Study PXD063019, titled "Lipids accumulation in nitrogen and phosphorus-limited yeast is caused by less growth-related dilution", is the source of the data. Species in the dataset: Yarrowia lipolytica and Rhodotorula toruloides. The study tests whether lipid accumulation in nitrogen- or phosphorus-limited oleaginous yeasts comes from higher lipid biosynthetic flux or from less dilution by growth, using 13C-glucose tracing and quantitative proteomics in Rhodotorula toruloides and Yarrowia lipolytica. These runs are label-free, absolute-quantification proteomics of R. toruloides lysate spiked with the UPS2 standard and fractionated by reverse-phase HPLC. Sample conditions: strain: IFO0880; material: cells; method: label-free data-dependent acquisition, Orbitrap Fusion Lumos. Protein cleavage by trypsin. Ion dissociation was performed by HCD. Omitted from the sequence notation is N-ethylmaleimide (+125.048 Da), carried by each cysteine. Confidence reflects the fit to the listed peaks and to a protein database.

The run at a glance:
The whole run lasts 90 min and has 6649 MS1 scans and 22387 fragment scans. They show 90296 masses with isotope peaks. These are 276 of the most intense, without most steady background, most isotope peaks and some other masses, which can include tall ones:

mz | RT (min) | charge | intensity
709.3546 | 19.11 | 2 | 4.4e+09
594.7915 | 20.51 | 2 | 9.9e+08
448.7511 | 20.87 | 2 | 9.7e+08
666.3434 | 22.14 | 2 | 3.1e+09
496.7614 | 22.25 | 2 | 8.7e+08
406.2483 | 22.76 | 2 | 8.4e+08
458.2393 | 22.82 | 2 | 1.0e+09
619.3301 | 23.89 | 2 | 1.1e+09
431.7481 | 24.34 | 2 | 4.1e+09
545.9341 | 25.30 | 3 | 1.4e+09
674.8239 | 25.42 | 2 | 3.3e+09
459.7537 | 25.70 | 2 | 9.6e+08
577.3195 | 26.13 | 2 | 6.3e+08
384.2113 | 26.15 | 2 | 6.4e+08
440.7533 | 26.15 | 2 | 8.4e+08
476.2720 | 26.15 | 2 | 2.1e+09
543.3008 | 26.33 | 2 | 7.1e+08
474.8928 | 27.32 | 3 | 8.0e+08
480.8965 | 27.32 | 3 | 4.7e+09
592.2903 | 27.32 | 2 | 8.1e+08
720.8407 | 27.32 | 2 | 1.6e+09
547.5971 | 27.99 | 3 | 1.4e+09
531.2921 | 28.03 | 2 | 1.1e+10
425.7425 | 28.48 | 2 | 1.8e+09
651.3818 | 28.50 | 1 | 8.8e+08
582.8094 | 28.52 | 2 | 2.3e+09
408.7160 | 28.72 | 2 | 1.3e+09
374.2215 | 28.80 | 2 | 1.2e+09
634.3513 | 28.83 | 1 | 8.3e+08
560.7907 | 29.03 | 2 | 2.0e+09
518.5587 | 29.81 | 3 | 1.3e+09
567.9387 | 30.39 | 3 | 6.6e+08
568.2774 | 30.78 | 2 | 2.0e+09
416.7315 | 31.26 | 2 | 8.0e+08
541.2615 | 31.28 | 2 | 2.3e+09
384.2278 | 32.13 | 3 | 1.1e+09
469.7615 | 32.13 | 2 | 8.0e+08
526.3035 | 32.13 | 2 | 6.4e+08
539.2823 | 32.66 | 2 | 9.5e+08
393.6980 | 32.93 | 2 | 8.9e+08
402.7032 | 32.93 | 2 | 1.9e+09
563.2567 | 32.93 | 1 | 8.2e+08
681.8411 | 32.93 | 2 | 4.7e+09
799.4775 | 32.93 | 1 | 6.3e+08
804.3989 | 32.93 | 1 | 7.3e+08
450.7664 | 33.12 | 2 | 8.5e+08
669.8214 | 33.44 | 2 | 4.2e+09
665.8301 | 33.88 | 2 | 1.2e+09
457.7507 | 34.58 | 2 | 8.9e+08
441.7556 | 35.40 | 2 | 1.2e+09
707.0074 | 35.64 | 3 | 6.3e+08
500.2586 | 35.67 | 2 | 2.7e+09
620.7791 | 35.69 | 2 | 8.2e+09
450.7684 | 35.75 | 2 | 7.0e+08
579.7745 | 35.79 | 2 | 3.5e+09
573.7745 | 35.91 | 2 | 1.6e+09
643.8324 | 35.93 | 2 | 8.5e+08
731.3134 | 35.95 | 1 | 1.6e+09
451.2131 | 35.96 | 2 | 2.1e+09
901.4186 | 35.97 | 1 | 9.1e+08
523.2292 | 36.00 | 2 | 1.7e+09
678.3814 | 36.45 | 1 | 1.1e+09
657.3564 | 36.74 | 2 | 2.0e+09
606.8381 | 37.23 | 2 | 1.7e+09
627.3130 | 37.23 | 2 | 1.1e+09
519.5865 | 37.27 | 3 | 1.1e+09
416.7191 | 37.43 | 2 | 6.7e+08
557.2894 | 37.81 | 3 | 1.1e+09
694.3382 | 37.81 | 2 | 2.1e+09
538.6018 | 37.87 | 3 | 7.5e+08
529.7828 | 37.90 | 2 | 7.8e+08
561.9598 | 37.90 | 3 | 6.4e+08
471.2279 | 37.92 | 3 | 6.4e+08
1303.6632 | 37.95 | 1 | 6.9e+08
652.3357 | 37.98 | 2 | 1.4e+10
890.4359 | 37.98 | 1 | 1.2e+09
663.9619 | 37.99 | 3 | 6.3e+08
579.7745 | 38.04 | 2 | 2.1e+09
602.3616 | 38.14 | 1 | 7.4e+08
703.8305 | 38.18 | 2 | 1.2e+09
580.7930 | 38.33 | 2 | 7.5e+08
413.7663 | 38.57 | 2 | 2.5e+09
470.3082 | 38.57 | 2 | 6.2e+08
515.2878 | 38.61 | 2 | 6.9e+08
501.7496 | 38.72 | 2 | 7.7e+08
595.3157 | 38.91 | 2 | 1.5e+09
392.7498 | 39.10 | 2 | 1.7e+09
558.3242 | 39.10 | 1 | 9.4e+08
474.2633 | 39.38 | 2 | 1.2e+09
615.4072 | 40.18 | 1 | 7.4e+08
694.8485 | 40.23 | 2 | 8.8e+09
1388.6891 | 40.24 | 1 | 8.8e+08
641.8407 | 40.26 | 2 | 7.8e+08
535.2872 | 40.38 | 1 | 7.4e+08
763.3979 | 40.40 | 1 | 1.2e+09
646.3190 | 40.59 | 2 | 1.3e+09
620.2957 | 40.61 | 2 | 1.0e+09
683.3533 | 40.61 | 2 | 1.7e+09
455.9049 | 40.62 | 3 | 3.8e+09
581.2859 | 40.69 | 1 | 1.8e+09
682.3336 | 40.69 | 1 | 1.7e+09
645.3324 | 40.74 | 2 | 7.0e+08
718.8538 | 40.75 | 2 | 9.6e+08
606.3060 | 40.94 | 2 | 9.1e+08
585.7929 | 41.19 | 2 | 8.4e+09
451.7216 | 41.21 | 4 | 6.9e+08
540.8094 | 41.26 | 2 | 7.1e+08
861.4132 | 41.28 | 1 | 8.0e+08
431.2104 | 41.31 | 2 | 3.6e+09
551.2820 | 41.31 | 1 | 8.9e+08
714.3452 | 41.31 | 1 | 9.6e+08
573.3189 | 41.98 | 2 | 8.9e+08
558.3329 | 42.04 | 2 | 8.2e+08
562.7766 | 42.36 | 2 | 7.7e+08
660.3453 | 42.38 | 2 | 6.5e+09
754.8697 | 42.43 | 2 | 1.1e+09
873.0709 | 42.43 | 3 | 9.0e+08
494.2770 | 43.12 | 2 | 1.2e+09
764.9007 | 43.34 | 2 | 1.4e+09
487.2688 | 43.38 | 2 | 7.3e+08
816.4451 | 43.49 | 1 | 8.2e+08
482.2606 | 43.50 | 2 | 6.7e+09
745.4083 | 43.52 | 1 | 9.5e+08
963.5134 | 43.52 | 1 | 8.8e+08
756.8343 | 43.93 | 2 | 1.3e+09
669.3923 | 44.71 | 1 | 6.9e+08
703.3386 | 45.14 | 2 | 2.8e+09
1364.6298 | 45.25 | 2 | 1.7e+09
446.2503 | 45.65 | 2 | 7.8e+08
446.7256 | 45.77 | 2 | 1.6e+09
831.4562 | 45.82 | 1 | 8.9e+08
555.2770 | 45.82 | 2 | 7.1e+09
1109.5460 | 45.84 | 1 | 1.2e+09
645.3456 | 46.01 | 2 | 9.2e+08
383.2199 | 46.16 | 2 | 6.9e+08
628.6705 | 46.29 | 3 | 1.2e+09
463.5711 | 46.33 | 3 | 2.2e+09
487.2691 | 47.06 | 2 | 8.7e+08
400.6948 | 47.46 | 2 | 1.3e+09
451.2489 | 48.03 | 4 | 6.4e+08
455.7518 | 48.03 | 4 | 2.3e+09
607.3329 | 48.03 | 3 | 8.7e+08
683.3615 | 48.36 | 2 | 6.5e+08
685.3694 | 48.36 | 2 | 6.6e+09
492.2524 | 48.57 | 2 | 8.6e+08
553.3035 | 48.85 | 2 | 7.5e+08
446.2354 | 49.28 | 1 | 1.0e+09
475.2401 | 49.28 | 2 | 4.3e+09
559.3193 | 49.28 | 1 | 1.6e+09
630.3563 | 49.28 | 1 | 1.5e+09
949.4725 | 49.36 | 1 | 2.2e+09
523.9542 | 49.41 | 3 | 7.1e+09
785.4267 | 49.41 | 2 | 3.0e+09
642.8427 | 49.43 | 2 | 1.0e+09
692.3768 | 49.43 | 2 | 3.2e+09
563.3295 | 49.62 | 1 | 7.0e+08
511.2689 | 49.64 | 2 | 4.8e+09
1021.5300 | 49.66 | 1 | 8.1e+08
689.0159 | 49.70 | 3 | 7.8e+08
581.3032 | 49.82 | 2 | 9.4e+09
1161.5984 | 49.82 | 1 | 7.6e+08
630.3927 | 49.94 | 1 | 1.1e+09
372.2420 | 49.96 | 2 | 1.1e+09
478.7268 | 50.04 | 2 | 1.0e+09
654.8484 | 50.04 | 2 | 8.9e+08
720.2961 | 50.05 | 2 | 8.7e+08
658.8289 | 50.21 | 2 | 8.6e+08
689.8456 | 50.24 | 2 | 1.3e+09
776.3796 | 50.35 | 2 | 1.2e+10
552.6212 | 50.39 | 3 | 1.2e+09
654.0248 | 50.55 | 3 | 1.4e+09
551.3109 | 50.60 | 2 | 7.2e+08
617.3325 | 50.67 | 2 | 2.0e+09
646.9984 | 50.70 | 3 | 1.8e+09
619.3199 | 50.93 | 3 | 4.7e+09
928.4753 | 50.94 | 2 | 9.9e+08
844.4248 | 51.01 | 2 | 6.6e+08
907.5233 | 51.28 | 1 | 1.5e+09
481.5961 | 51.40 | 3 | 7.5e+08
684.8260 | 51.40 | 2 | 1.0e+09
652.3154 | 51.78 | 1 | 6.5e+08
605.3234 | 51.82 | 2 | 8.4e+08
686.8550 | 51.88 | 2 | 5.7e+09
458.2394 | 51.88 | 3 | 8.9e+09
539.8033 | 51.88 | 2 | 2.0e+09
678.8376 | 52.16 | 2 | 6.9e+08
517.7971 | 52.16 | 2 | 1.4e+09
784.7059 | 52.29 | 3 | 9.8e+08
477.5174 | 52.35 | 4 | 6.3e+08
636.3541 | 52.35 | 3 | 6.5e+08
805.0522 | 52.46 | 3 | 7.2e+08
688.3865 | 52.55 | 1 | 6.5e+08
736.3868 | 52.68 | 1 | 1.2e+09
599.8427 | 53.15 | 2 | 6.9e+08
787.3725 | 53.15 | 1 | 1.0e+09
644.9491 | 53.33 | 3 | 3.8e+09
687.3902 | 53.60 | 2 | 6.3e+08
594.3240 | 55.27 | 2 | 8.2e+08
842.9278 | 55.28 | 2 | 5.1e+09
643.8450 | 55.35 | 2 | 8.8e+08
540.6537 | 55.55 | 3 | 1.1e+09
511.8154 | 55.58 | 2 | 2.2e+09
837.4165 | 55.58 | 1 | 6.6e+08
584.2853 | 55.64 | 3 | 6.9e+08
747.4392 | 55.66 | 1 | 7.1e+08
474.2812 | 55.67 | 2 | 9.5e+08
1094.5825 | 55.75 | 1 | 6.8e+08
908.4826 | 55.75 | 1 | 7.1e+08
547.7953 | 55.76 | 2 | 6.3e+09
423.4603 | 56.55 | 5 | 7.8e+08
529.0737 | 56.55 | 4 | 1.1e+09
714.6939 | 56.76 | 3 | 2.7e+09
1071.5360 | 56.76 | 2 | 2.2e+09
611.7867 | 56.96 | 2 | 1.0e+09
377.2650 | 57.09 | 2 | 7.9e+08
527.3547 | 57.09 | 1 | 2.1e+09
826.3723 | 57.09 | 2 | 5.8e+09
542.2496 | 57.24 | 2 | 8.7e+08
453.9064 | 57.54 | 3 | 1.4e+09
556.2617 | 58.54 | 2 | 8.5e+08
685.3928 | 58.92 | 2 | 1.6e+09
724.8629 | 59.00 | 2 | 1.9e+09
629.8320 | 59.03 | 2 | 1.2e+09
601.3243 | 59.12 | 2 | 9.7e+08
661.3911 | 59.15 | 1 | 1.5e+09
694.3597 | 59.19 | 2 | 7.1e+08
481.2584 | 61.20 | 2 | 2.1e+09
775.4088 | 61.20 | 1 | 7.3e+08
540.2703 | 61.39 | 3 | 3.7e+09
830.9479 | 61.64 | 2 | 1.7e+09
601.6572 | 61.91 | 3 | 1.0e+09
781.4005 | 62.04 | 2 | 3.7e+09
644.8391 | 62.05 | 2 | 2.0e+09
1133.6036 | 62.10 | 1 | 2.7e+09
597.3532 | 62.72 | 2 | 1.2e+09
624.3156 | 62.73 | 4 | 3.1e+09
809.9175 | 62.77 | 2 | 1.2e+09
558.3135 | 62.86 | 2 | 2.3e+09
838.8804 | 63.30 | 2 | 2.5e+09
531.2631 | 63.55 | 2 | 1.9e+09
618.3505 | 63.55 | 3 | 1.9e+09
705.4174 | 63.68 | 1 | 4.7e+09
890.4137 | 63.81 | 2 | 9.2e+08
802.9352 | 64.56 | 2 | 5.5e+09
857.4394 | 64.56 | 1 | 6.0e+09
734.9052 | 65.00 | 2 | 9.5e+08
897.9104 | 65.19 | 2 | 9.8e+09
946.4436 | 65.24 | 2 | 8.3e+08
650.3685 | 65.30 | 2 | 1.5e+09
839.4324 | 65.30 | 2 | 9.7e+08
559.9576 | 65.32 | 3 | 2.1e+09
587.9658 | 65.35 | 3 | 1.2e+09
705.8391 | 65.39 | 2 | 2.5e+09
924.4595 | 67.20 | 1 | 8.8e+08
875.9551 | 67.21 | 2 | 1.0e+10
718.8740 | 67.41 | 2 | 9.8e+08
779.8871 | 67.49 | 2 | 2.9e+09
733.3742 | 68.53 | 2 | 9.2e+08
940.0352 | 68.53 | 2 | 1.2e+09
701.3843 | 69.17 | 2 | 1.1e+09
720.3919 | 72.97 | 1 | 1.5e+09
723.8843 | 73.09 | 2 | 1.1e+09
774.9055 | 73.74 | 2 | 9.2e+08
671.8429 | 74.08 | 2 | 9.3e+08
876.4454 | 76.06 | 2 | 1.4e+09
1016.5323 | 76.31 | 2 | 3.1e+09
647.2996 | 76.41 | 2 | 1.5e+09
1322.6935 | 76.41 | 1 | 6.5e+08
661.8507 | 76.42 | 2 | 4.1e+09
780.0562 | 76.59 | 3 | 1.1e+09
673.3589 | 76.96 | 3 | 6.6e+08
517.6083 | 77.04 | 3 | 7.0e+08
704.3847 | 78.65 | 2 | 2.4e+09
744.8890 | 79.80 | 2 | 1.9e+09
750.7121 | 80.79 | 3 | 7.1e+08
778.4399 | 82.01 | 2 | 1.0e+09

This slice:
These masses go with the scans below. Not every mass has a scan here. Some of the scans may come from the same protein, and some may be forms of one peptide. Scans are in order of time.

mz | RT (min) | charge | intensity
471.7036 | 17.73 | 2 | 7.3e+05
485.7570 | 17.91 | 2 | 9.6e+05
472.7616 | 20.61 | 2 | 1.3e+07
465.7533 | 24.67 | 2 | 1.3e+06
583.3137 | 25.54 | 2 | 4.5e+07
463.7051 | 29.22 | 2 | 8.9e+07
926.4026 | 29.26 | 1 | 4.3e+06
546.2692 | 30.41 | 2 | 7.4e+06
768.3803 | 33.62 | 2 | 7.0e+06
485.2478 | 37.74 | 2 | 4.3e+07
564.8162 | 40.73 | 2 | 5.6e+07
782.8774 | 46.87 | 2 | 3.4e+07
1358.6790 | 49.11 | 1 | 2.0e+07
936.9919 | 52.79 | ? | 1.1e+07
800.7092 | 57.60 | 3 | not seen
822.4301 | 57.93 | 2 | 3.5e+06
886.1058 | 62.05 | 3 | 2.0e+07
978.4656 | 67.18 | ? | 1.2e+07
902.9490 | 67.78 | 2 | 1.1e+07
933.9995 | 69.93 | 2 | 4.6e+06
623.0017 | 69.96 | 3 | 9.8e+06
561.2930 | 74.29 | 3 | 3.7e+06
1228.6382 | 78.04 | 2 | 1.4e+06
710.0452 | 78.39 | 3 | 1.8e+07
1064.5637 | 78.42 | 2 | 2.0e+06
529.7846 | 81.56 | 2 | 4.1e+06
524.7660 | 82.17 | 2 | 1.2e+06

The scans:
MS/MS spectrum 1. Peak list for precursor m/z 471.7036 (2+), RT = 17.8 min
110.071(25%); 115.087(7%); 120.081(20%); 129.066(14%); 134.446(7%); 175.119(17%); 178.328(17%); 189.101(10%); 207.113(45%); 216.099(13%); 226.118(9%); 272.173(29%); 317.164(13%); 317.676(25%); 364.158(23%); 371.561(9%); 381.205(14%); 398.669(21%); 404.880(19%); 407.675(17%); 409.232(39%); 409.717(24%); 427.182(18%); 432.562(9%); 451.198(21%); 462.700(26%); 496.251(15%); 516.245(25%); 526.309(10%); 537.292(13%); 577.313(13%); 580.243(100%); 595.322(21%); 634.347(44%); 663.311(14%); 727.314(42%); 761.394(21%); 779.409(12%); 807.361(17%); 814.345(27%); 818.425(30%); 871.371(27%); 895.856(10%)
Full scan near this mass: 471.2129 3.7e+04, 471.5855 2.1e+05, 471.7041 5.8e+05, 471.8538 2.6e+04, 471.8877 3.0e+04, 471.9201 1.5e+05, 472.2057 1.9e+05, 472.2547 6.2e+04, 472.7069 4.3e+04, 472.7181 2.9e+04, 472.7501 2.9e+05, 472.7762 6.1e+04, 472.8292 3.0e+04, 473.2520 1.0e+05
Candidate peptides:
- AGSFEM(ox)ER	firm
Protein: C-8 sterol isomerase (RHTO0S_07e01024g, A0A061B4J6)
Peak labels:
mz,ion
175.119,y1
451.198,y3
580.243,y4
727.314,y5
364.158,y5^2
814.345,y6
407.675,y6^2
871.371,y7
129.066,b2
216.099,b3
516.245,y4-64
663.311,y5-64
398.669,y6-18^2
807.361,y7-64
427.182,y7-18^2
462.700,prec-18^2
120.081,immonium F
Looks chimeric with: VTAHSVPSPQHPR (3+), giving y2 272.173, y3 409.232, b5 496.251, y4 537.292, b6 595.322, y5 634.347, b8 779.409, y7 818.425

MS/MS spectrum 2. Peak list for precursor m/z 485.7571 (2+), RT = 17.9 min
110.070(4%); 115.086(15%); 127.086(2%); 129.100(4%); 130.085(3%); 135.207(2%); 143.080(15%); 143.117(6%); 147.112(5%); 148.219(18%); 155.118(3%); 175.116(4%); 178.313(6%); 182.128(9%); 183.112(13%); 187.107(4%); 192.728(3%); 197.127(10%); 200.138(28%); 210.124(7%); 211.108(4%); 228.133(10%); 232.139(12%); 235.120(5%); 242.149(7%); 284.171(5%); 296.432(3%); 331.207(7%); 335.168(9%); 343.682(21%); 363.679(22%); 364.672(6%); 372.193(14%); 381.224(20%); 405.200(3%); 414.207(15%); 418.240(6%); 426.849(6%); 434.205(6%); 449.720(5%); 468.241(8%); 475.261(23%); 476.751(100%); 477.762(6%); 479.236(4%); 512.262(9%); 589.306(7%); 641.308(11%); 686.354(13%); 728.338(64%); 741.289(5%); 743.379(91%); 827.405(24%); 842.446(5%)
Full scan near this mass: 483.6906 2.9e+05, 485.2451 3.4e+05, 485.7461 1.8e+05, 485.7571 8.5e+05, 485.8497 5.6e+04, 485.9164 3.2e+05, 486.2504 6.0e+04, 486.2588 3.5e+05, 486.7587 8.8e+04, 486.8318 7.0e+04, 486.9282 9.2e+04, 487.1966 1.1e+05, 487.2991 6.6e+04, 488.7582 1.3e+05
Candidate peptides:
- QVGPNGSVGR	firm
Protein: ubiquitinyl hydrolase 1 (AAT19DRAFT_12059, A0A2T0AF48)
Peak labels:
mz,ion
175.116,y1
232.139,y2
331.207,y3
418.240,y4
475.261,y5
589.306,y6
686.354,y7
343.682,y7^2
743.379,y8
372.193,y8^2
842.446,y9
228.133,b2
335.168,y7-17^2
363.679,y8-17^2
210.124,b2-18
211.108,b2-17
200.138,a2
476.751,prec-18^2
187.107,int(SV)
Looks chimeric with: AAVSEMPHK (2+), giving b2 143.080, y1 147.112, b3 242.149, y2 284.171, y3 381.224, y4 512.262, y5 641.308, y6 728.338, y7 827.405

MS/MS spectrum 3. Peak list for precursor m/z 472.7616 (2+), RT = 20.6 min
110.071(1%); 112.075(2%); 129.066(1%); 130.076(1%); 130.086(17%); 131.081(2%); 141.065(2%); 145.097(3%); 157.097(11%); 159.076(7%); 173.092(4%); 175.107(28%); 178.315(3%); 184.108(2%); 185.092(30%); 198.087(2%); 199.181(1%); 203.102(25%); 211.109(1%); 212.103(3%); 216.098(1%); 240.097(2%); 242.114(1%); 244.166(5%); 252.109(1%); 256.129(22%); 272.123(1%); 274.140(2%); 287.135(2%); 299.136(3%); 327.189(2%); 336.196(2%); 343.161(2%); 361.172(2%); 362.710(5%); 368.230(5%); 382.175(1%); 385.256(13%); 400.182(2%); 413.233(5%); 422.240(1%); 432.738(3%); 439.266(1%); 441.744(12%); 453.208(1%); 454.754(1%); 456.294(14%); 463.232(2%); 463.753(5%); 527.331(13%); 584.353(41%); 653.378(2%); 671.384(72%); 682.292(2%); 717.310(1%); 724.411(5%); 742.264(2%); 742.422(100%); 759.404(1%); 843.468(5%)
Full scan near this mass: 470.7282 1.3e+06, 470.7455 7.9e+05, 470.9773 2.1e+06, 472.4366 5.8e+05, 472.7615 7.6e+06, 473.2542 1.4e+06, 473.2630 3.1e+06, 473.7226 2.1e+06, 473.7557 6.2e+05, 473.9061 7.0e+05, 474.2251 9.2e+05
Candidate peptides:
- TTASGAAPIR	firm
Protein: C-8 sterol isomerase (RHTO0S_07e01024g, A0A061B4J6)
Peak labels:
mz,ion
385.256,y3
456.294,y4
527.331,y5
584.353,y6
671.384,y7
336.196,y7^2
742.422,y8
843.468,y9
422.240,y9^2
203.102,b2
274.140,b3
361.172,b4
368.230,y3-17
439.266,y4-17
653.378,y7-18
327.189,y7-18^2
724.411,y8-18
362.710,y8-18^2
413.233,y9-18^2
185.092,b2-18
256.129,b3-18
343.161,b4-18
400.182,b5-18
175.107,a2
463.753,prec-18^2
129.066,int(GA)
131.081,int(AS-28)
141.065,int(AS-18)
145.097,int(TA-28)
159.076,int(AS)
173.092,int(TA)
198.087,int(ASG-18)
216.098,int(ASG)
287.135,int(ASGA)

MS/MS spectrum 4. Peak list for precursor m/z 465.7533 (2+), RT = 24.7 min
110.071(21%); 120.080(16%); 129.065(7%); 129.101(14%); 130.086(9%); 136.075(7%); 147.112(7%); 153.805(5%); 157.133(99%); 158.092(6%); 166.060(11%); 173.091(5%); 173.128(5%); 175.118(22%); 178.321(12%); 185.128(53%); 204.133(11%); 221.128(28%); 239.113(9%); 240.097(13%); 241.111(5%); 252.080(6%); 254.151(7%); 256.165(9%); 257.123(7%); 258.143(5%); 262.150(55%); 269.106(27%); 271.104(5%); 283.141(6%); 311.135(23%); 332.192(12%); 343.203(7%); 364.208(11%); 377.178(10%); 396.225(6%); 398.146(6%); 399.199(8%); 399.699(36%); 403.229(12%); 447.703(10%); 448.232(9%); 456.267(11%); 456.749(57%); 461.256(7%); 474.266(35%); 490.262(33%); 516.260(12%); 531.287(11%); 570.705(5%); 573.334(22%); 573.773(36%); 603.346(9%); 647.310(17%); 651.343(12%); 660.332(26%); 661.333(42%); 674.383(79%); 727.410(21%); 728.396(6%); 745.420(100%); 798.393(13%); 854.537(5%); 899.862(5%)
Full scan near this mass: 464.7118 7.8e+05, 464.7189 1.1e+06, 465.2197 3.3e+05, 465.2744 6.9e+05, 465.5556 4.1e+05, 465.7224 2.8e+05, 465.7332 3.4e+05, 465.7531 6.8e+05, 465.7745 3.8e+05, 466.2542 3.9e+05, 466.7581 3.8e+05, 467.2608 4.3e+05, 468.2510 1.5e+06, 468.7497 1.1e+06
Candidate peptides:
- QQAIIDSR	good
Protein: Proteophosphoglycan 5 (FGENESH: predicted gene_11.25, A0A0K3CL35)
Peak labels:
mz,ion
175.118,y1
262.150,y2
377.178,y3
490.262,y4
603.346,y5
674.383,y6
257.123,b2
158.092,y1-17
239.113,b2-18
240.097,b2-17
311.135,b3-17
651.343,b6-18
456.749,prec-18^2

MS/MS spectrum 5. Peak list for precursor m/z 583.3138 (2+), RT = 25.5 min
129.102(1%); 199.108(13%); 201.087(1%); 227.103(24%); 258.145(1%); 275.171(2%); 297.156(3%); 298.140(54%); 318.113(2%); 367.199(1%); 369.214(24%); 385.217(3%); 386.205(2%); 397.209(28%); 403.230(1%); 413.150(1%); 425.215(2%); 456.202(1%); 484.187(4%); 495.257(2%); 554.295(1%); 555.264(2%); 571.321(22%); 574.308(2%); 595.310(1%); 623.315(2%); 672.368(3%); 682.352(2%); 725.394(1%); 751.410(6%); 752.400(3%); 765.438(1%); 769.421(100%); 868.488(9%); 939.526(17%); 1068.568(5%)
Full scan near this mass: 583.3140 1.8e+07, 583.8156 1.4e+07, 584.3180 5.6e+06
Candidate peptides:
- PEAVPTPAQQK	firm
Protein: histidine--tRNA ligase (AAT19DRAFT_8575, A0A2T0AHM0)
Peak labels:
mz,ion
275.171,y2
403.230,y3
571.321,y5
672.368,y6
769.421,y7
385.217,y7^2
868.488,y8
939.526,y9
1068.568,y10
227.103,b2
298.140,b3
397.209,b4
595.310,b6
129.102,y1-18
258.145,y2-17
386.205,y3-17
554.295,y5-17
751.410,y7-18
752.400,y7-17
199.108,a2
369.214,a4
574.308,prec-18^2
201.087,int(EA)
297.156,int(PAQ)
367.199,int(PTPA)
425.215,int(PAQQ)
495.257,int(PTPAQ)
623.315,int(PTPAQQ)

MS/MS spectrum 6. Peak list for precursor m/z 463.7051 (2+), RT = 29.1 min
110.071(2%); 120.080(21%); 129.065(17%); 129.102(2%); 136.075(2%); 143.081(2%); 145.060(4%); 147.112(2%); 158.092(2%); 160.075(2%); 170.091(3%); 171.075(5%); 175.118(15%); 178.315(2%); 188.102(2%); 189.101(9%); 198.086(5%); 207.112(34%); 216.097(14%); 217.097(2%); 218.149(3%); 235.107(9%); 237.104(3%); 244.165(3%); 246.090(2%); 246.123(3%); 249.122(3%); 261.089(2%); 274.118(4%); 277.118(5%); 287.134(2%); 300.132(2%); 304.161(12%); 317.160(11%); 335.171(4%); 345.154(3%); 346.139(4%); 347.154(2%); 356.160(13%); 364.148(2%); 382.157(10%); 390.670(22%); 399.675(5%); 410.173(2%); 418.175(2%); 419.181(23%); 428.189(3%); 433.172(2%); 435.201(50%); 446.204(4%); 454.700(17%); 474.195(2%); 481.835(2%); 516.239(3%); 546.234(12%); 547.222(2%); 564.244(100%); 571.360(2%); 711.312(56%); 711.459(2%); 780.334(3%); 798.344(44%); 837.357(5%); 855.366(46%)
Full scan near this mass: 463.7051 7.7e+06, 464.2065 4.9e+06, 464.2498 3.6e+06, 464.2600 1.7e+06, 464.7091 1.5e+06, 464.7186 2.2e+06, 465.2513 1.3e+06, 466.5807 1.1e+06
Compared with scan 1, this peptide measures about 16.00 Da lighter. Shared peaks include scan 1's b2, b3 and y1. Shifted by that mass, divided by the ion's charge: that scan's y3 to 435.201, y4 to 564.244, y5 to 711.312, y5^2 to 356.160, y6 to 798.344.
Candidate peptides:
- AGSFEMER	firm
Protein: C-8 sterol isomerase (RHTO0S_07e01024g, A0A061B4J6)
Peak labels:
mz,ion
175.118,y1
304.161,y2
435.201,y3
564.244,y4
711.312,y5
356.160,y5^2
798.344,y6
399.675,y6^2
855.366,y7
428.189,y7^2
129.065,b2
216.097,b3
158.092,y1-17
287.134,y2-17
418.175,y3-17
546.234,y4-18
547.222,y4-17
347.154,y5-18^2
780.334,y6-18
390.670,y6-18^2
837.357,y7-18
419.181,y7-18^2
198.086,b3-18
345.154,b4-18
474.195,b5-18
188.102,a3
454.700,prec-18^2
145.060,int(GS)
207.112,int(SF-28)
217.097,int(SF-18)
235.107,int(SF)
249.122,int(FE-28)
261.089,int(EM)
277.118,int(FE)
346.139,int(SFE-18)
364.148,int(SFE)
120.080,immonium F

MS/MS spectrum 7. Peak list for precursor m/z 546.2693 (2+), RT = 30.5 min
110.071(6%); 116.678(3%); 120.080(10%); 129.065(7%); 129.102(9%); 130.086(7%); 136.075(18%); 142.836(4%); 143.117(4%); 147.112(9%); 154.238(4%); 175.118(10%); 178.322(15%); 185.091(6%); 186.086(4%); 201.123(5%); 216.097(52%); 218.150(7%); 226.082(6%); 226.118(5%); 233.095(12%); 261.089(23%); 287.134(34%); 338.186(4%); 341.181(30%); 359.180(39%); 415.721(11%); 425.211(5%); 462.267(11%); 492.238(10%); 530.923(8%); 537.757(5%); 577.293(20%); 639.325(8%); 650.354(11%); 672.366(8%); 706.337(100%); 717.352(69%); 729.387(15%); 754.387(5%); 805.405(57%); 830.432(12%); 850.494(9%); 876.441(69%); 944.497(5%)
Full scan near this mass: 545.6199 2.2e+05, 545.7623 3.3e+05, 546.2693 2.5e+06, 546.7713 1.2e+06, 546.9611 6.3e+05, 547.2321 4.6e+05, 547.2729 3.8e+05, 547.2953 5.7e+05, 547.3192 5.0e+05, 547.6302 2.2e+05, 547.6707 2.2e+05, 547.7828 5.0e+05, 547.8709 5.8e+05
Candidate peptides:
- TNAVEDSLSR	firm
Protein: phosphoinositide 5-phosphatase (AAT19DRAFT_15340, A0A2T0A6Y6)
Peak labels:
mz,ion
175.118,y1
462.267,y4
577.293,y5
706.337,y6
805.405,y7
876.441,y8
216.097,b2
287.134,b3
537.757,prec-17^2
186.086,int(NA)
201.123,int(SL)

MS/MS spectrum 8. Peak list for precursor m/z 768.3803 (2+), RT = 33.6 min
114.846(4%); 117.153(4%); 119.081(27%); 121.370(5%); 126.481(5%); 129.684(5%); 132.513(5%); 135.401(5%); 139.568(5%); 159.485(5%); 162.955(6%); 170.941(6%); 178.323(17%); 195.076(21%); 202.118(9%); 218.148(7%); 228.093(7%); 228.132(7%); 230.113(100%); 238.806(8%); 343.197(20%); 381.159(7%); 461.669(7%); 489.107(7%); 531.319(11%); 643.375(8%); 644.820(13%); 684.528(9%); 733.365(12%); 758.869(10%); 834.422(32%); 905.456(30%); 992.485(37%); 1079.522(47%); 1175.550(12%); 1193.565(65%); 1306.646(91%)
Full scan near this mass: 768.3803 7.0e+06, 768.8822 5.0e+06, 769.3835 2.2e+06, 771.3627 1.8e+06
Candidate peptides:
- TQLNSSATSDAELAK	firm
Protein: Peroxisomal targeting signal receptor (FGENESH: predicted gene_11.243, A0A0K3CRU3)
Peak labels:
mz,ion
218.148,y2
531.319,y5
733.365,y7
834.422,y8
905.456,y9
992.485,y10
1079.522,y11
1193.565,y12
1306.646,y13
230.113,b2
343.197,b3
1175.550,y12-18
644.820,y13-18^2
202.118,a2
228.132,int(LN)

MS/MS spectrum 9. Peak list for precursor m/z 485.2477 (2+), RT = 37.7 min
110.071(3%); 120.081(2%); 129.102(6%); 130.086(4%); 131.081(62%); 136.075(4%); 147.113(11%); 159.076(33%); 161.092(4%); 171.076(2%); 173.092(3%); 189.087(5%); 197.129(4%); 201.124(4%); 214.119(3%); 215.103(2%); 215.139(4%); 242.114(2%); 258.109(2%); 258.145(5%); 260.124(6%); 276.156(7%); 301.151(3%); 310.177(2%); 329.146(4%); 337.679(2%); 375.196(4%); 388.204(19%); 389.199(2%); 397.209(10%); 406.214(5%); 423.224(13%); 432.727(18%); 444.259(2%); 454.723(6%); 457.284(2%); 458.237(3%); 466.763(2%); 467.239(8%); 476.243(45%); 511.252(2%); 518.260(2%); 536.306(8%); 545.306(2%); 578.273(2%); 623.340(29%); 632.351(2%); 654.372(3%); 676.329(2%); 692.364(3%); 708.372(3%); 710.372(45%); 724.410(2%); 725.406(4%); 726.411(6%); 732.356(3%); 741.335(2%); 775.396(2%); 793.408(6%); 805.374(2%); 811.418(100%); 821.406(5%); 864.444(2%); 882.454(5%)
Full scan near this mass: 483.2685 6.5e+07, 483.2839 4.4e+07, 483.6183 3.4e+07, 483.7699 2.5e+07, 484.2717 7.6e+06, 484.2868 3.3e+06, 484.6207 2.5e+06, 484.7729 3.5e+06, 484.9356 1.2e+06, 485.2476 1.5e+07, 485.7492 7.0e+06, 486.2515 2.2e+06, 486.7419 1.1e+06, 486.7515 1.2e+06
Candidate peptides:
- SATSSLFEK	firm
Protein: BY PROTMAP: gi|472588188|gb|EMS25660.1| nucleoporin [Rhodosporidium toruloides NP11] gi|647395974|emb|CDR37945.1| RHTO0S03e01200g1_1 [Rhodosporidium toruloides] (FGENESH: predicted gene_8.77, A0A0K3CMG7)
Peak labels:
mz,ion
147.113,y1
276.156,y2
423.224,y3
536.306,y4
623.340,y5
710.372,y6
811.418,y7
406.214,y7^2
882.454,y8
159.076,b2
260.124,b3
129.102,y1-18
130.086,y1-17
258.145,y2-18
692.364,y6-18
793.408,y7-18
397.209,y7-18^2
864.444,y8-18
432.727,y8-18^2
242.114,b3-18
329.146,b4-18
676.329,b7-18
805.374,b8-18
131.081,a2
476.243,prec-18^2
161.092,int(TS-28)
171.076,int(TS-18)
173.092,int(AT)
189.087,int(TS)
201.124,int(SL)
120.081,immonium F

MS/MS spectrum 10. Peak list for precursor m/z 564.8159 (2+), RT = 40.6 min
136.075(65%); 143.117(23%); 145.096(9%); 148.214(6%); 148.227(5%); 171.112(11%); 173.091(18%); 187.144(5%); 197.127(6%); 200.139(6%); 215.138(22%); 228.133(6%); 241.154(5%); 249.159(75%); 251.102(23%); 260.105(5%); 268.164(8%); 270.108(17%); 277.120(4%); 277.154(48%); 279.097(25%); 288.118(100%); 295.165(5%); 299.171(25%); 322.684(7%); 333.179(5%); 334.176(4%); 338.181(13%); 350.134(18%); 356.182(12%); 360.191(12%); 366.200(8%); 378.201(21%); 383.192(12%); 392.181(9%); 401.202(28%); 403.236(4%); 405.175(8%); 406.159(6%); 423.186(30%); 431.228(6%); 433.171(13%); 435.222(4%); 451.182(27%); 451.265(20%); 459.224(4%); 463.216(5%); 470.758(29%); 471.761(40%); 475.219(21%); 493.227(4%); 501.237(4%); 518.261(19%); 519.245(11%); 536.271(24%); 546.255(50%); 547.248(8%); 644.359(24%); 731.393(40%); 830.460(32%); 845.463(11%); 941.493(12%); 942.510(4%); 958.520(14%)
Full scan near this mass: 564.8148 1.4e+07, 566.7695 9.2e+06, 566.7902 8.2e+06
Candidate peptides:
- AVQVSPSELAK	fair
Protein: histidine--tRNA ligase (AAT19DRAFT_8575, A0A2T0AHM0), if the peptide is right
Peak labels:
mz,ion
644.359,y6
322.684,y6^2
731.393,y7
366.200,y7^2
830.460,y8
958.520,y9
171.112,b2
299.171,b3
200.139,y2-18
941.493,y9-17
470.758,y9-18^2
143.117,a2

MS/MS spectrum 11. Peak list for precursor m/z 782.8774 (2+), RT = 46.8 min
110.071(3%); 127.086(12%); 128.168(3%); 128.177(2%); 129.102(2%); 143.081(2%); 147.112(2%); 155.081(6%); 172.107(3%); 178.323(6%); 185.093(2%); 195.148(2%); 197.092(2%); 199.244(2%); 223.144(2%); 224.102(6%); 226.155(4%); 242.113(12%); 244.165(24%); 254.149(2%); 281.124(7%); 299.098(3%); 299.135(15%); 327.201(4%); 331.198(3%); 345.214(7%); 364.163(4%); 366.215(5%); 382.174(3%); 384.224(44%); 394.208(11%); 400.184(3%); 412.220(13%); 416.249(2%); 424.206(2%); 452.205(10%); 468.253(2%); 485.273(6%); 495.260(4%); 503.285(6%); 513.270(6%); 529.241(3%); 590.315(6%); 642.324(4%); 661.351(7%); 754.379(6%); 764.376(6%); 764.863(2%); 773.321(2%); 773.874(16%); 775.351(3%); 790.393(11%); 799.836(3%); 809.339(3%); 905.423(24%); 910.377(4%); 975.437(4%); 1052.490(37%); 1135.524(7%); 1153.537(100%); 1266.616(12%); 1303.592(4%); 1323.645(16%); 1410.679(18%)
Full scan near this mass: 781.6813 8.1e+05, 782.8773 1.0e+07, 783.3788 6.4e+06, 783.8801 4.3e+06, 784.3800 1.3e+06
Candidate peptides:
- GPSGITFDEASSATPK	firm
Protein: RHTO0S10e01398g1_1 (RHTO0S_10e01398g, A0A061BAB6)
Peak labels:
mz,ion
147.112,y1
244.165,y2
345.214,y3
416.249,y4
503.285,y5
590.315,y6
661.351,y7
790.393,y8
905.423,y9
1052.490,y10
1153.537,y11
1266.616,y12
1323.645,y13
1410.679,y14
754.379,y15^2
155.081,b2
242.113,b3
299.135,b4
412.220,b5
513.270,b6
775.351,b8
975.437,b10
129.102,y1-18
226.155,y2-18
327.201,y3-18
485.273,y5-18
1135.524,y11-18
224.102,b3-18
281.124,b4-18
394.208,b5-18
495.260,b6-18
642.324,b7-18
1303.592,b14-18
127.086,a2
384.224,a5
773.874,prec-18^2
185.093,int(PS)

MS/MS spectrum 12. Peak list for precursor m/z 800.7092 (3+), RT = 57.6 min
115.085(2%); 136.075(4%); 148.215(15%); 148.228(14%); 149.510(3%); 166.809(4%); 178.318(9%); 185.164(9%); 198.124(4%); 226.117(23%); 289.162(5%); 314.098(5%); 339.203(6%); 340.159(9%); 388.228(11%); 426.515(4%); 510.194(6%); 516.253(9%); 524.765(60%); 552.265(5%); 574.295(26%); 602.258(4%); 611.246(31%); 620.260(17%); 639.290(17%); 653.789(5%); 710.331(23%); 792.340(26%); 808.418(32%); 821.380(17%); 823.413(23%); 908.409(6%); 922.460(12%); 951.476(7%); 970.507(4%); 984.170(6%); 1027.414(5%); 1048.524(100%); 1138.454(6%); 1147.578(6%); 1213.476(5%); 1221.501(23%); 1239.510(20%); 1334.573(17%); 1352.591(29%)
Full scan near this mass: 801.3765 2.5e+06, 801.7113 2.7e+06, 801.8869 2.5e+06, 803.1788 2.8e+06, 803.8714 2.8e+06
Candidate peptides:
- DGHAETPISDDTLPQLASSSSSGK	firm
Protein: Proteophosphoglycan 5 (FGENESH: predicted gene_11.25, A0A0K3CL35)
Peak labels:
mz,ion
552.265,y6
639.290,y7
710.331,y8
823.413,y9
951.476,y10
1048.524,y11
524.765,y11^2
510.194,b5
611.246,b6
821.380,b8
908.409,b9
1138.454,b11
1239.510,b12
620.260,b12^2
1352.591,b13
516.253,y11-17^2
1221.501,b12-18
1334.573,b13-18
198.124,int(PQ-28)
226.117,int(PQ)
339.203,int(LPQ)

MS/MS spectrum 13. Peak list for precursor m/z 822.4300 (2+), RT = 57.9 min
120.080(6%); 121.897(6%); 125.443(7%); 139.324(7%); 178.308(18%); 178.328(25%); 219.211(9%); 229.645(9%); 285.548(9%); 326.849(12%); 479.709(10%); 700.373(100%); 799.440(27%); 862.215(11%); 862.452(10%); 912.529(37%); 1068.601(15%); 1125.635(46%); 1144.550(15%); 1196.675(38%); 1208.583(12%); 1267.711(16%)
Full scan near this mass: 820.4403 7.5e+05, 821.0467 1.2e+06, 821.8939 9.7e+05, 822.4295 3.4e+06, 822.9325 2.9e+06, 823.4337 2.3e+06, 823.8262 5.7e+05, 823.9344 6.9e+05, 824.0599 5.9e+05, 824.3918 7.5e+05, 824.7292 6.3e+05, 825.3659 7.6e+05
Candidate peptides:
- SMSAAAGGVLVPGSGGIGR	good
Protein: FGENESH: predicted gene_12.306 protein (FGENESH: predicted gene_12.306, A0A0K3CPA6)
Peak labels:
mz,ion
700.373,y8
799.440,y9
912.529,y10
1125.635,y13
1196.675,y14
1267.711,y15

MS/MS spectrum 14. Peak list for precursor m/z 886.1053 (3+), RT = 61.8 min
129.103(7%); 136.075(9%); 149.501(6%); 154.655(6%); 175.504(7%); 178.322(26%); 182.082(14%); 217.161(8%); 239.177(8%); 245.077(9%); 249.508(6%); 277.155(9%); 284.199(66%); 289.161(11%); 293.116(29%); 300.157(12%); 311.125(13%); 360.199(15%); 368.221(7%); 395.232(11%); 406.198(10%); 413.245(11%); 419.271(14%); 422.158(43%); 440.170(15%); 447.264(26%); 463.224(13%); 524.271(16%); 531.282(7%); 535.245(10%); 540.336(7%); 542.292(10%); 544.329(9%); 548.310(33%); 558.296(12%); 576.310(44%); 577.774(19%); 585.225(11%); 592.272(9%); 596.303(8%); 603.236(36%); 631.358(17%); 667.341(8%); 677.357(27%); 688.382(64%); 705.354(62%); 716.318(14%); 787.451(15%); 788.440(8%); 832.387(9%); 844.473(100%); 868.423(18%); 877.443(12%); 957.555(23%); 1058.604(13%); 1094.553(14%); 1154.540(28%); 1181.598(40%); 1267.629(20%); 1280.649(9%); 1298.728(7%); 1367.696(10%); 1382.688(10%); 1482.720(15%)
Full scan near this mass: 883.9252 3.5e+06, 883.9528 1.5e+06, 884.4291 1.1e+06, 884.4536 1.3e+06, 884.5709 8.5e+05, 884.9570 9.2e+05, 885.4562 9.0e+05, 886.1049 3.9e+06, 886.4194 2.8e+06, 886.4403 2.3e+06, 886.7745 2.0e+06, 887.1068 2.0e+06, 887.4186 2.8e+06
Candidate peptides:
- KPALNADEEADIDESTIGVGSIAAGGR	good
Protein: histidine--tRNA ligase (AAT19DRAFT_8575, A0A2T0AHM0)
Peak labels:
mz,ion
289.161,y3
360.199,y4
544.329,y6
631.358,y7
688.382,y8
787.451,y9
844.473,y10
957.555,y11
1058.604,y12
1154.540,b11
577.774,b11^2
1267.629,b12
300.157,int(ADI)

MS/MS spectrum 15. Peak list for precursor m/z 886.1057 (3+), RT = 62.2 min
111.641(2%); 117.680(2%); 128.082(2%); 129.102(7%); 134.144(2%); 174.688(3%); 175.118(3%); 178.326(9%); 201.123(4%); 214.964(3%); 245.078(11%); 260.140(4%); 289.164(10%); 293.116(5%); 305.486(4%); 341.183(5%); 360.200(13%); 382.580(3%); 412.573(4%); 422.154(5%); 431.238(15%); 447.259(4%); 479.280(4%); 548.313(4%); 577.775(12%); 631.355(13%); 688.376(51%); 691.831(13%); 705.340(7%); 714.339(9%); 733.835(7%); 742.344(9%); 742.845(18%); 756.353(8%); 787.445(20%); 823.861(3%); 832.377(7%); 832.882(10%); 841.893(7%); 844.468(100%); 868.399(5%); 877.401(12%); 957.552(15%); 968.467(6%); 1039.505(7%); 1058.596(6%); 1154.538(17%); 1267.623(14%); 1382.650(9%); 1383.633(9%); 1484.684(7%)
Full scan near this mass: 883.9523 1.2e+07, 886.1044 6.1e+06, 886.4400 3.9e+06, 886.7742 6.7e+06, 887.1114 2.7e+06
Same precursor as scan 14 and at about the same time. Recurring here: scan 14's y3, y4, y7, y8, y9, y10, y11 and y12.
Candidate peptides:
- KPALNADEEADIDESTIGVGSIAAGGR	firm
Protein: histidine--tRNA ligase (AAT19DRAFT_8575, A0A2T0AHM0)
Peak labels:
mz,ion
175.118,y1
289.164,y3
360.200,y4
431.238,y5
631.355,y7
688.376,y8
787.445,y9
844.468,y10
957.552,y11
479.280,y11^2
1058.596,y12
968.467,b9
1039.505,b10
1154.538,b11
577.775,b11^2
1267.623,b12
1382.650,b13
691.831,b13^2
756.353,b14^2
201.123,int(SI)
245.078,int(DE)

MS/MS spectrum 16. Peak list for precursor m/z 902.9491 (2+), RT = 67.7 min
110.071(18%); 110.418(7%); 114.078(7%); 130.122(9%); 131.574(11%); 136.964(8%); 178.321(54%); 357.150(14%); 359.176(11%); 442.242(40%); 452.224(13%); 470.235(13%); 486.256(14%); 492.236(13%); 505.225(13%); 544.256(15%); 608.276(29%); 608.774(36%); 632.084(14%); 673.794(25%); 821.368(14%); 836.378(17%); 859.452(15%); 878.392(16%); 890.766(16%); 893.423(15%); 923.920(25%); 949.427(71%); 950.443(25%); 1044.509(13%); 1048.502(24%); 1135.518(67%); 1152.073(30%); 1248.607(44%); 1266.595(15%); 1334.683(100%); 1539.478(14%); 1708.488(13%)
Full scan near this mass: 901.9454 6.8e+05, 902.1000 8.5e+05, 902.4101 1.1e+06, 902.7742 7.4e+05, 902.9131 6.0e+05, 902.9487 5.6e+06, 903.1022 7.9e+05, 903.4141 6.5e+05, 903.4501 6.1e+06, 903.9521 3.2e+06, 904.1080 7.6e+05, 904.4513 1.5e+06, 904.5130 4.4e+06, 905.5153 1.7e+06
Candidate peptides:
- LASDGLLSVAEGAEETSR	good
Protein: BY PROTMAP: gi|647394883|emb|CDR36117.1| RHTO0S01e14576g1_1 [Rhodosporidium toruloides] (FGENESH: predicted gene_1.206, A0A0K3C7C5)
Peak labels:
mz,ion
492.236,y4
878.392,y8
949.427,y9
1048.502,y10
1135.518,y11
1248.607,y12

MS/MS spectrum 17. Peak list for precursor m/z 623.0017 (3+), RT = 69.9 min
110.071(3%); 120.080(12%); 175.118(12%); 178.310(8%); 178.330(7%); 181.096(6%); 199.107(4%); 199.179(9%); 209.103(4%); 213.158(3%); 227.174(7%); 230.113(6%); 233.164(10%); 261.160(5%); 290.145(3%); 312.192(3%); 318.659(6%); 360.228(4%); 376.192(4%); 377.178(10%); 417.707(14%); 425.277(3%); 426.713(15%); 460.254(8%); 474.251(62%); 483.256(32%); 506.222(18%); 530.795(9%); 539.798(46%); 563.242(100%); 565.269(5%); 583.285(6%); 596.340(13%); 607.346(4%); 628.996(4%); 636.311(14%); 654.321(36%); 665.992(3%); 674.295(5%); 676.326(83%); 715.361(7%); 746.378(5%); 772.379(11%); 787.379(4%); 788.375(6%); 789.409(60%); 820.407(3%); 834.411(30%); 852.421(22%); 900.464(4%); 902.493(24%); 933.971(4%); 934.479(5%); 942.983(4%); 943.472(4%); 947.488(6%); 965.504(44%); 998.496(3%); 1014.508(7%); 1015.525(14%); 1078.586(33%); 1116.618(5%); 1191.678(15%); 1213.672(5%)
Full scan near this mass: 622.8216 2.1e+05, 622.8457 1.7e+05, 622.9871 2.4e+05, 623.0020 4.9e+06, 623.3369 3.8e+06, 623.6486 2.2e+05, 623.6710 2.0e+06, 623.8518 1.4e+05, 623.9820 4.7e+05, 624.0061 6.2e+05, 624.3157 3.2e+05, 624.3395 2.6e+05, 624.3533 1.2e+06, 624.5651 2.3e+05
Candidate peptides:
- HASSVTAPTLLLIGESDR	firm
Protein: acylaminoacyl-peptidase (FGENESH: predicted gene_14.224, A0A0K3CPB2)
Peak labels:
mz,ion
175.118,y1
290.145,y2
377.178,y3
506.222,y4
563.242,y5
676.326,y6
789.409,y7
902.493,y8
1116.618,y10
1213.672,y11
607.346,y11^2
209.103,b2
583.285,b6
654.321,b7
376.192,b8^2
852.421,b9
426.713,b9^2
965.504,b10
483.256,b10^2
1078.586,b11
539.798,b11^2
1191.678,b12
596.340,b12^2
772.379,y7-17
565.269,b6-18
636.311,b7-18
318.659,b7-18^2
834.411,b9-18
417.707,b9-18^2
947.488,b10-18
474.251,b10-18^2
530.795,b11-18^2
181.096,int(PT-18)
199.107,int(PT)
199.179,int(LL-28)
227.174,int(LL)
312.192,int(PTL)
425.277,int(PTLL)
110.071,immonium H

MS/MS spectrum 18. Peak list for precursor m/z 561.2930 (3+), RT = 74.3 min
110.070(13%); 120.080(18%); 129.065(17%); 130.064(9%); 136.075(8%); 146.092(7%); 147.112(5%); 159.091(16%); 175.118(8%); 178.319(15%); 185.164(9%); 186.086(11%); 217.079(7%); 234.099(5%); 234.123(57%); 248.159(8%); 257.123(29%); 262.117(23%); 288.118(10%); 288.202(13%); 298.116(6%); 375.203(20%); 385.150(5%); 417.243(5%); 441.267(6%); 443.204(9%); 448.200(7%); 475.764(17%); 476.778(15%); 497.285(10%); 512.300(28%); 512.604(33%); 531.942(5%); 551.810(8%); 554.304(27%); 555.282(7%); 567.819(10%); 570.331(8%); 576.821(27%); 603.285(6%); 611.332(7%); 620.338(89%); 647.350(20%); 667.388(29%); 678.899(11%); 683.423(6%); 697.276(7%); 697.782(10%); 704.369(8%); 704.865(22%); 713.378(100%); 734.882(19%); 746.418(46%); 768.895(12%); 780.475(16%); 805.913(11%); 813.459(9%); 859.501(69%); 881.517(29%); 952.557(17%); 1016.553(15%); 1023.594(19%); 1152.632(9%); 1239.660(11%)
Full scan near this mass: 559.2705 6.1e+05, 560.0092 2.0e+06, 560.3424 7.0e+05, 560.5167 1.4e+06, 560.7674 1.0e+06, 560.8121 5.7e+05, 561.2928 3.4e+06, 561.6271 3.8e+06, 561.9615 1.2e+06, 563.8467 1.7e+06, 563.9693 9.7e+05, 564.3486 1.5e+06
Candidate peptides:
- AGQWSEAATLLHELR	firm
Protein: FGENESH: predicted gene_10.146 protein (FGENESH: predicted gene_10.146, A0A0K3CKI0)
Peak labels:
mz,ion
175.118,y1
288.202,y2
417.243,y3
554.304,y4
667.388,y5
780.475,y6
881.517,y7
441.267,y7^2
952.557,y8
476.778,y8^2
1023.594,y9
512.300,y9^2
1152.632,y10
576.821,y10^2
1239.660,y11
620.338,y11^2
713.378,y12^2
805.913,y14^2
129.065,b2
257.123,b3
443.204,b4
567.819,y10-18^2
611.332,y11-18^2
704.369,y12-18^2
704.865,y12-17^2
768.895,y13-17^2
555.282,prec-18^3
186.086,int(GQ)
217.079,int(SE)
288.118,int(SEA)
110.070,immonium H
159.091,immonium W
Looks chimeric with: NFLVNWVTK (2+), giving y1 147.112, y2 248.159, b2 262.117, b3 375.203, y5 647.350, y6 746.418, y7 859.501

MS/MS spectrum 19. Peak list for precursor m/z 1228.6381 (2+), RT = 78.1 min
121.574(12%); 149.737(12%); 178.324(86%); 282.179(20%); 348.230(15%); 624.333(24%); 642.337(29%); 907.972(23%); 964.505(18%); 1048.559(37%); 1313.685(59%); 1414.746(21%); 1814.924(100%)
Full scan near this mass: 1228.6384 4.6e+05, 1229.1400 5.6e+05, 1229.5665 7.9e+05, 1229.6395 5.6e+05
Candidate peptides:
- SATTPALPTTTTPSAPLSNLEVMR	tentative
Protein: FGENESH: predicted gene_12.306 protein (FGENESH: predicted gene_12.306, A0A0K3CPA6), if the peptide is right
Peak labels:
mz,ion
1313.685,y12
1414.746,y13
1814.924,y17
907.972,y17^2
964.505,y18^2
1048.559,y20^2
642.337,b7
624.333,b7-18
282.179,int(PAL)

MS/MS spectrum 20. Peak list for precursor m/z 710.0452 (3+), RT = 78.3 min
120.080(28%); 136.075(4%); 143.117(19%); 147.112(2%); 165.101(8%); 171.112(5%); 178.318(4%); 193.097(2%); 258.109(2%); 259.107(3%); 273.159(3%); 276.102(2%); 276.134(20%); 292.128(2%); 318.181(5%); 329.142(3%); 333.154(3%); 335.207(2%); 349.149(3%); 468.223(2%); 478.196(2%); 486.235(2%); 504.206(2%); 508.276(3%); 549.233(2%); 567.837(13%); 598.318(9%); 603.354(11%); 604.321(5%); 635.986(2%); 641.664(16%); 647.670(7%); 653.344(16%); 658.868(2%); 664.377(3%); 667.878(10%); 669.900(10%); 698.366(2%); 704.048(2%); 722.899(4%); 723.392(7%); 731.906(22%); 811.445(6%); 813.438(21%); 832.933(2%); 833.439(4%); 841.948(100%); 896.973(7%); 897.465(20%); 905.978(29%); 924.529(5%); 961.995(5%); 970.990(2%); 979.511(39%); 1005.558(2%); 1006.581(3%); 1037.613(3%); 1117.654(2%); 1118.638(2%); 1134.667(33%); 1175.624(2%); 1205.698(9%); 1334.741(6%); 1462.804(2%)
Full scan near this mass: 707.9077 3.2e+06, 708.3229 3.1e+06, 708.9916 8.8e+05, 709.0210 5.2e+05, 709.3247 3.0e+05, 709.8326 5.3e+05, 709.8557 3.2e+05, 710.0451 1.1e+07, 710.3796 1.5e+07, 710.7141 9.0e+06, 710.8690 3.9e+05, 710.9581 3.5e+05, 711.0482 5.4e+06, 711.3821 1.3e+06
Candidate peptides:
- GIFQGYQEAPLLFRPTYK	firm
Protein: phosphoinositide 5-phosphatase (AAT19DRAFT_15340, A0A2T0A6Y6)
Peak labels:
mz,ion
147.112,y1
508.276,y4
664.377,y5
811.445,y6
924.529,y7
1037.613,y8
1134.667,y9
567.837,y9^2
1205.698,y10
603.354,y10^2
1334.741,y11
667.878,y11^2
1462.804,y12
731.906,y12^2
813.438,y13^2
841.948,y14^2
905.978,y15^2
604.321,y15^3
979.511,y16^2
653.344,y16^3
171.112,b2
318.181,b3
658.868,y11-18^2
722.899,y12-18^2
723.392,y12-17^2
833.439,y14-17^2
896.973,y15-18^2
897.465,y15-17^2
970.990,y16-17^2
486.235,b5-17
143.117,a2
704.048,prec-18^3
258.109,int(QE)
276.134,int(FQ)
292.128,int(YQ)
333.154,int(FQG)
349.149,int(QGY)
478.196,int(GYQE)
120.080,immonium F
136.075,immonium Y

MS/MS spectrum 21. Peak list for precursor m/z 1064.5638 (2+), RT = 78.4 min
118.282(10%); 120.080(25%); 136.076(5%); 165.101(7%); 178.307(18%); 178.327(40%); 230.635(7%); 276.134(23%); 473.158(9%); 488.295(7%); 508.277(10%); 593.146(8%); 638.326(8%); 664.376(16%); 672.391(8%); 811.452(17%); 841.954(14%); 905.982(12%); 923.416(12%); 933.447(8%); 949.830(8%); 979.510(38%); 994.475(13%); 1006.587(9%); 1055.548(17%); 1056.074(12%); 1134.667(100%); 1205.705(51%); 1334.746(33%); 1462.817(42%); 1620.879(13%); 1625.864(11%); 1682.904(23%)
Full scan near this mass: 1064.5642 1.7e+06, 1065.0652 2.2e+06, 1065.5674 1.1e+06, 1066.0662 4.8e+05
The same neutral mass as scan 20, at another charge and at about the same time. The peaks in common include scan 20's y6, y9, y10, y11, y12, y14^2, y15^2 and y16^2.
Candidate peptides:
- GIFQGYQEAPLLFRPTYK	firm
Protein: phosphoinositide 5-phosphatase (AAT19DRAFT_15340, A0A2T0A6Y6)
Peak labels:
mz,ion
508.277,y4
664.376,y5
811.452,y6
1134.667,y9
1205.705,y10
1334.746,y11
1462.817,y12
1625.864,y13
1682.904,y14
841.954,y14^2
905.982,y15^2
979.510,y16^2
923.416,b8
994.475,b9
1620.879,b14
1055.548,prec-18^2
276.134,int(FQ)
120.080,immonium F
136.076,immonium Y

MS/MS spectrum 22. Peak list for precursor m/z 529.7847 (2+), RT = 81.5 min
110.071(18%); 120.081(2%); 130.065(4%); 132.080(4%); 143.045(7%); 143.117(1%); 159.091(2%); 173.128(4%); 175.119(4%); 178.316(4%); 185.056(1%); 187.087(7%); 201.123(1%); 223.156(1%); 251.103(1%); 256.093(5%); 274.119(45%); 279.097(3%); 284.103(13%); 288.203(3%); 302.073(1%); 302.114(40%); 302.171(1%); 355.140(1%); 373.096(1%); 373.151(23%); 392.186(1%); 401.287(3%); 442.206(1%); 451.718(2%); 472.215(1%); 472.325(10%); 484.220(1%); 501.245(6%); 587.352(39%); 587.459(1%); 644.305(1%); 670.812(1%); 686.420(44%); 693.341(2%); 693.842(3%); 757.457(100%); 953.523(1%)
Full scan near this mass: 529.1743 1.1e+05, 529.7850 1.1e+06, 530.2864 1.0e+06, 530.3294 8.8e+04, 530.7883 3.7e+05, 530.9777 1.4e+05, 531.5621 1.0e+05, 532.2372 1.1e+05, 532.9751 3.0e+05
Candidate peptides:
- DWAVDALLR	firm
Protein: BY PROTMAP: gi|647394883|emb|CDR36117.1| RHTO0S01e14576g1_1 [Rhodosporidium toruloides] (FGENESH: predicted gene_1.206, A0A0K3C7C5)
Peak labels:
mz,ion
175.119,y1
288.203,y2
401.287,y3
472.325,y4
587.352,y5
686.420,y6
757.457,y7
302.114,b2
373.151,b3
472.215,b4
284.103,b2-18
355.140,b3-18
274.119,a2
159.091,immonium W

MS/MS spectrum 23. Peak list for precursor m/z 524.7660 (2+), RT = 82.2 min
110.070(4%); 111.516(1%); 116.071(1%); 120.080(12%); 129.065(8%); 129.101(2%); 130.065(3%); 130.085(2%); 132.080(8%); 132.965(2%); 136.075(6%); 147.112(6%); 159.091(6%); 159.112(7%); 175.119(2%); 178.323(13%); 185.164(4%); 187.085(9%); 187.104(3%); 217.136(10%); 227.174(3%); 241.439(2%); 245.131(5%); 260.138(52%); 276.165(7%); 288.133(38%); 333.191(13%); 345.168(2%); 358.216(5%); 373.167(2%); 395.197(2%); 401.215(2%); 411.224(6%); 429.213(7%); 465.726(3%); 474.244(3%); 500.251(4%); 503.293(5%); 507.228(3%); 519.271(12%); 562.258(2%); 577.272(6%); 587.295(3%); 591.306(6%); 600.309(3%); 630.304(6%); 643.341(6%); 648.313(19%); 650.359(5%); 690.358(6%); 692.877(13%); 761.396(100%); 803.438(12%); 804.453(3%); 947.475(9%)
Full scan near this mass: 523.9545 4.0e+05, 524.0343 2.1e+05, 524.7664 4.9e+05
Candidate peptides:
- TWLEWWK	firm
Protein: FGENESH: predicted gene_10.146 protein (FGENESH: predicted gene_10.146, A0A0K3CKI0)
Peak labels:
mz,ion
147.112,y1
333.191,y2
519.271,y3
648.313,y4
761.396,y5
947.475,y6
474.244,y6^2
288.133,b2
401.215,b3
129.101,y1-18
130.085,y1-17
630.304,y4-18
465.726,y6-17^2
260.138,a2
345.168,int(WW-28)
373.167,int(WW)
429.213,int(WLE)
159.091,immonium W

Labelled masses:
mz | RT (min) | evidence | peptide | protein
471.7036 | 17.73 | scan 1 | AGSFEM(ox)ER | C-8 sterol isomerase (A0A061B4J6)
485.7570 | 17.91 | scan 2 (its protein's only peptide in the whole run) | QVGPNGSVGR | ubiquitinyl hydrolase 1 (A0A2T0AF48) (rests on one peptide)
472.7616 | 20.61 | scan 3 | TTASGAAPIR | C-8 sterol isomerase (A0A061B4J6)
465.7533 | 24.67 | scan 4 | QQAIIDSR | Proteophosphoglycan 5 (A0A0K3CL35)
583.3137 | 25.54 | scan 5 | PEAVPTPAQQK | histidine--tRNA ligase (A0A2T0AHM0)
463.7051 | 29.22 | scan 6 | AGSFEMER | C-8 sterol isomerase (A0A061B4J6)
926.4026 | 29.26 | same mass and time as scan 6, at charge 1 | AGSFEMER | C-8 sterol isomerase (A0A061B4J6)
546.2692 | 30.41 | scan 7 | TNAVEDSLSR | phosphoinositide 5-phosphatase (A0A2T0A6Y6)
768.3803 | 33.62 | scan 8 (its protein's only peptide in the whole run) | TQLNSSATSDAELAK | Peroxisomal targeting signal receptor (A0A0K3CRU3) (rests on one peptide)
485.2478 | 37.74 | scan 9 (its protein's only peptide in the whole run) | SATSSLFEK | BY PROTMAP: gi|472588188|gb|EMS25660.1| nucleoporin [Rhodosporidium toruloides NP11] gi|647395974|emb|CDR37945.1| RHTO0S03e01200g1_1 [Rhodosporidium toruloides] (A0A0K3CMG7) (rests on one peptide)
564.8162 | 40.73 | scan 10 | AVQVSPSELAK (uncertain) | histidine--tRNA ligase (A0A2T0AHM0), if the peptide is right
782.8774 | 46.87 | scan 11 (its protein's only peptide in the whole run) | GPSGITFDEASSATPK | RHTO0S10e01398g1_1 (A0A061BAB6) (rests on one peptide)
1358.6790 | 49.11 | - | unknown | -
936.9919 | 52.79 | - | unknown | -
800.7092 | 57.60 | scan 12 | DGHAETPISDDTLPQLASSSSSGK | Proteophosphoglycan 5 (A0A0K3CL35)
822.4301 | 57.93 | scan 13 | SMSAAAGGVLVPGSGGIGR | FGENESH: predicted gene_12.306 protein (A0A0K3CPA6)
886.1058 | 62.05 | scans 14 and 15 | KPALNADEEADIDESTIGVGSIAAGGR | histidine--tRNA ligase (A0A2T0AHM0)
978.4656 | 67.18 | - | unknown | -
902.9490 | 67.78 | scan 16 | LASDGLLSVAEGAEETSR | BY PROTMAP: gi|647394883|emb|CDR36117.1| RHTO0S01e14576g1_1 [Rhodosporidium toruloides] (A0A0K3C7C5)
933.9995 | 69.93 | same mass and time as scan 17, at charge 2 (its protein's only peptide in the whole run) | HASSVTAPTLLLIGESDR | acylaminoacyl-peptidase (A0A0K3CPB2) (rests on one peptide)
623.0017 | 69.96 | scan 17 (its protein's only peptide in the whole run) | HASSVTAPTLLLIGESDR | acylaminoacyl-peptidase (A0A0K3CPB2) (rests on one peptide)
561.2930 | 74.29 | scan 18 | AGQWSEAATLLHELR | FGENESH: predicted gene_10.146 protein (A0A0K3CKI0)
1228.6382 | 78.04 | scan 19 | SATTPALPTTTTPSAPLSNLEVMR (uncertain) | FGENESH: predicted gene_12.306 protein (A0A0K3CPA6), if the peptide is right
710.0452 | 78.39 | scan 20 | GIFQGYQEAPLLFRPTYK | phosphoinositide 5-phosphatase (A0A2T0A6Y6)
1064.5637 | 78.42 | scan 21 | GIFQGYQEAPLLFRPTYK | phosphoinositide 5-phosphatase (A0A2T0A6Y6)
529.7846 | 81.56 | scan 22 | DWAVDALLR | BY PROTMAP: gi|647394883|emb|CDR36117.1| RHTO0S01e14576g1_1 [Rhodosporidium toruloides] (A0A0K3C7C5)
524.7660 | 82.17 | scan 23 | TWLEWWK | FGENESH: predicted gene_10.146 protein (A0A0K3CKI0)

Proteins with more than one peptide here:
- Scans 1, 3 and 6: 2 peptides of C-8 sterol isomerase (RHTO0S_07e01024g, A0A061B4J6). These scans cover residues 10-19 and 185-192 of its 266 residues.
- Scans 4 and 12: 2 peptides of Proteophosphoglycan 5 (FGENESH: predicted gene_11.25, A0A0K3CL35). These scans cover residues 135-142 and 400-423 of its 1257 residues.
- Scans 5, 14 and 15: 2 peptides of histidine--tRNA ligase (AAT19DRAFT_8575, A0A2T0AHM0). These scans cover residues 388-398 and 405-431 of its 582 residues. Scan 10 may belong here too.
- Scans 7, 20 and 21: 2 peptides of phosphoinositide 5-phosphatase (AAT19DRAFT_15340, A0A2T0A6Y6). These scans cover residues 493-502 and 850-867 of its 1153 residues.
- Scans 16 and 22: 2 peptides of BY PROTMAP: gi|647394883|emb|CDR36117.1| RHTO0S01e14576g1_1 [Rhodosporidium toruloides] (FGENESH: predicted gene_1.206, A0A0K3C7C5). These scans cover residues 46-54 and 674-691 of its 1540 residues.
- Scans 18 and 23: 2 peptides of FGENESH: predicted gene_10.146 protein (FGENESH: predicted gene_10.146, A0A0K3CKI0). These scans cover residues 110-124 and 157-163 of its 858 residues.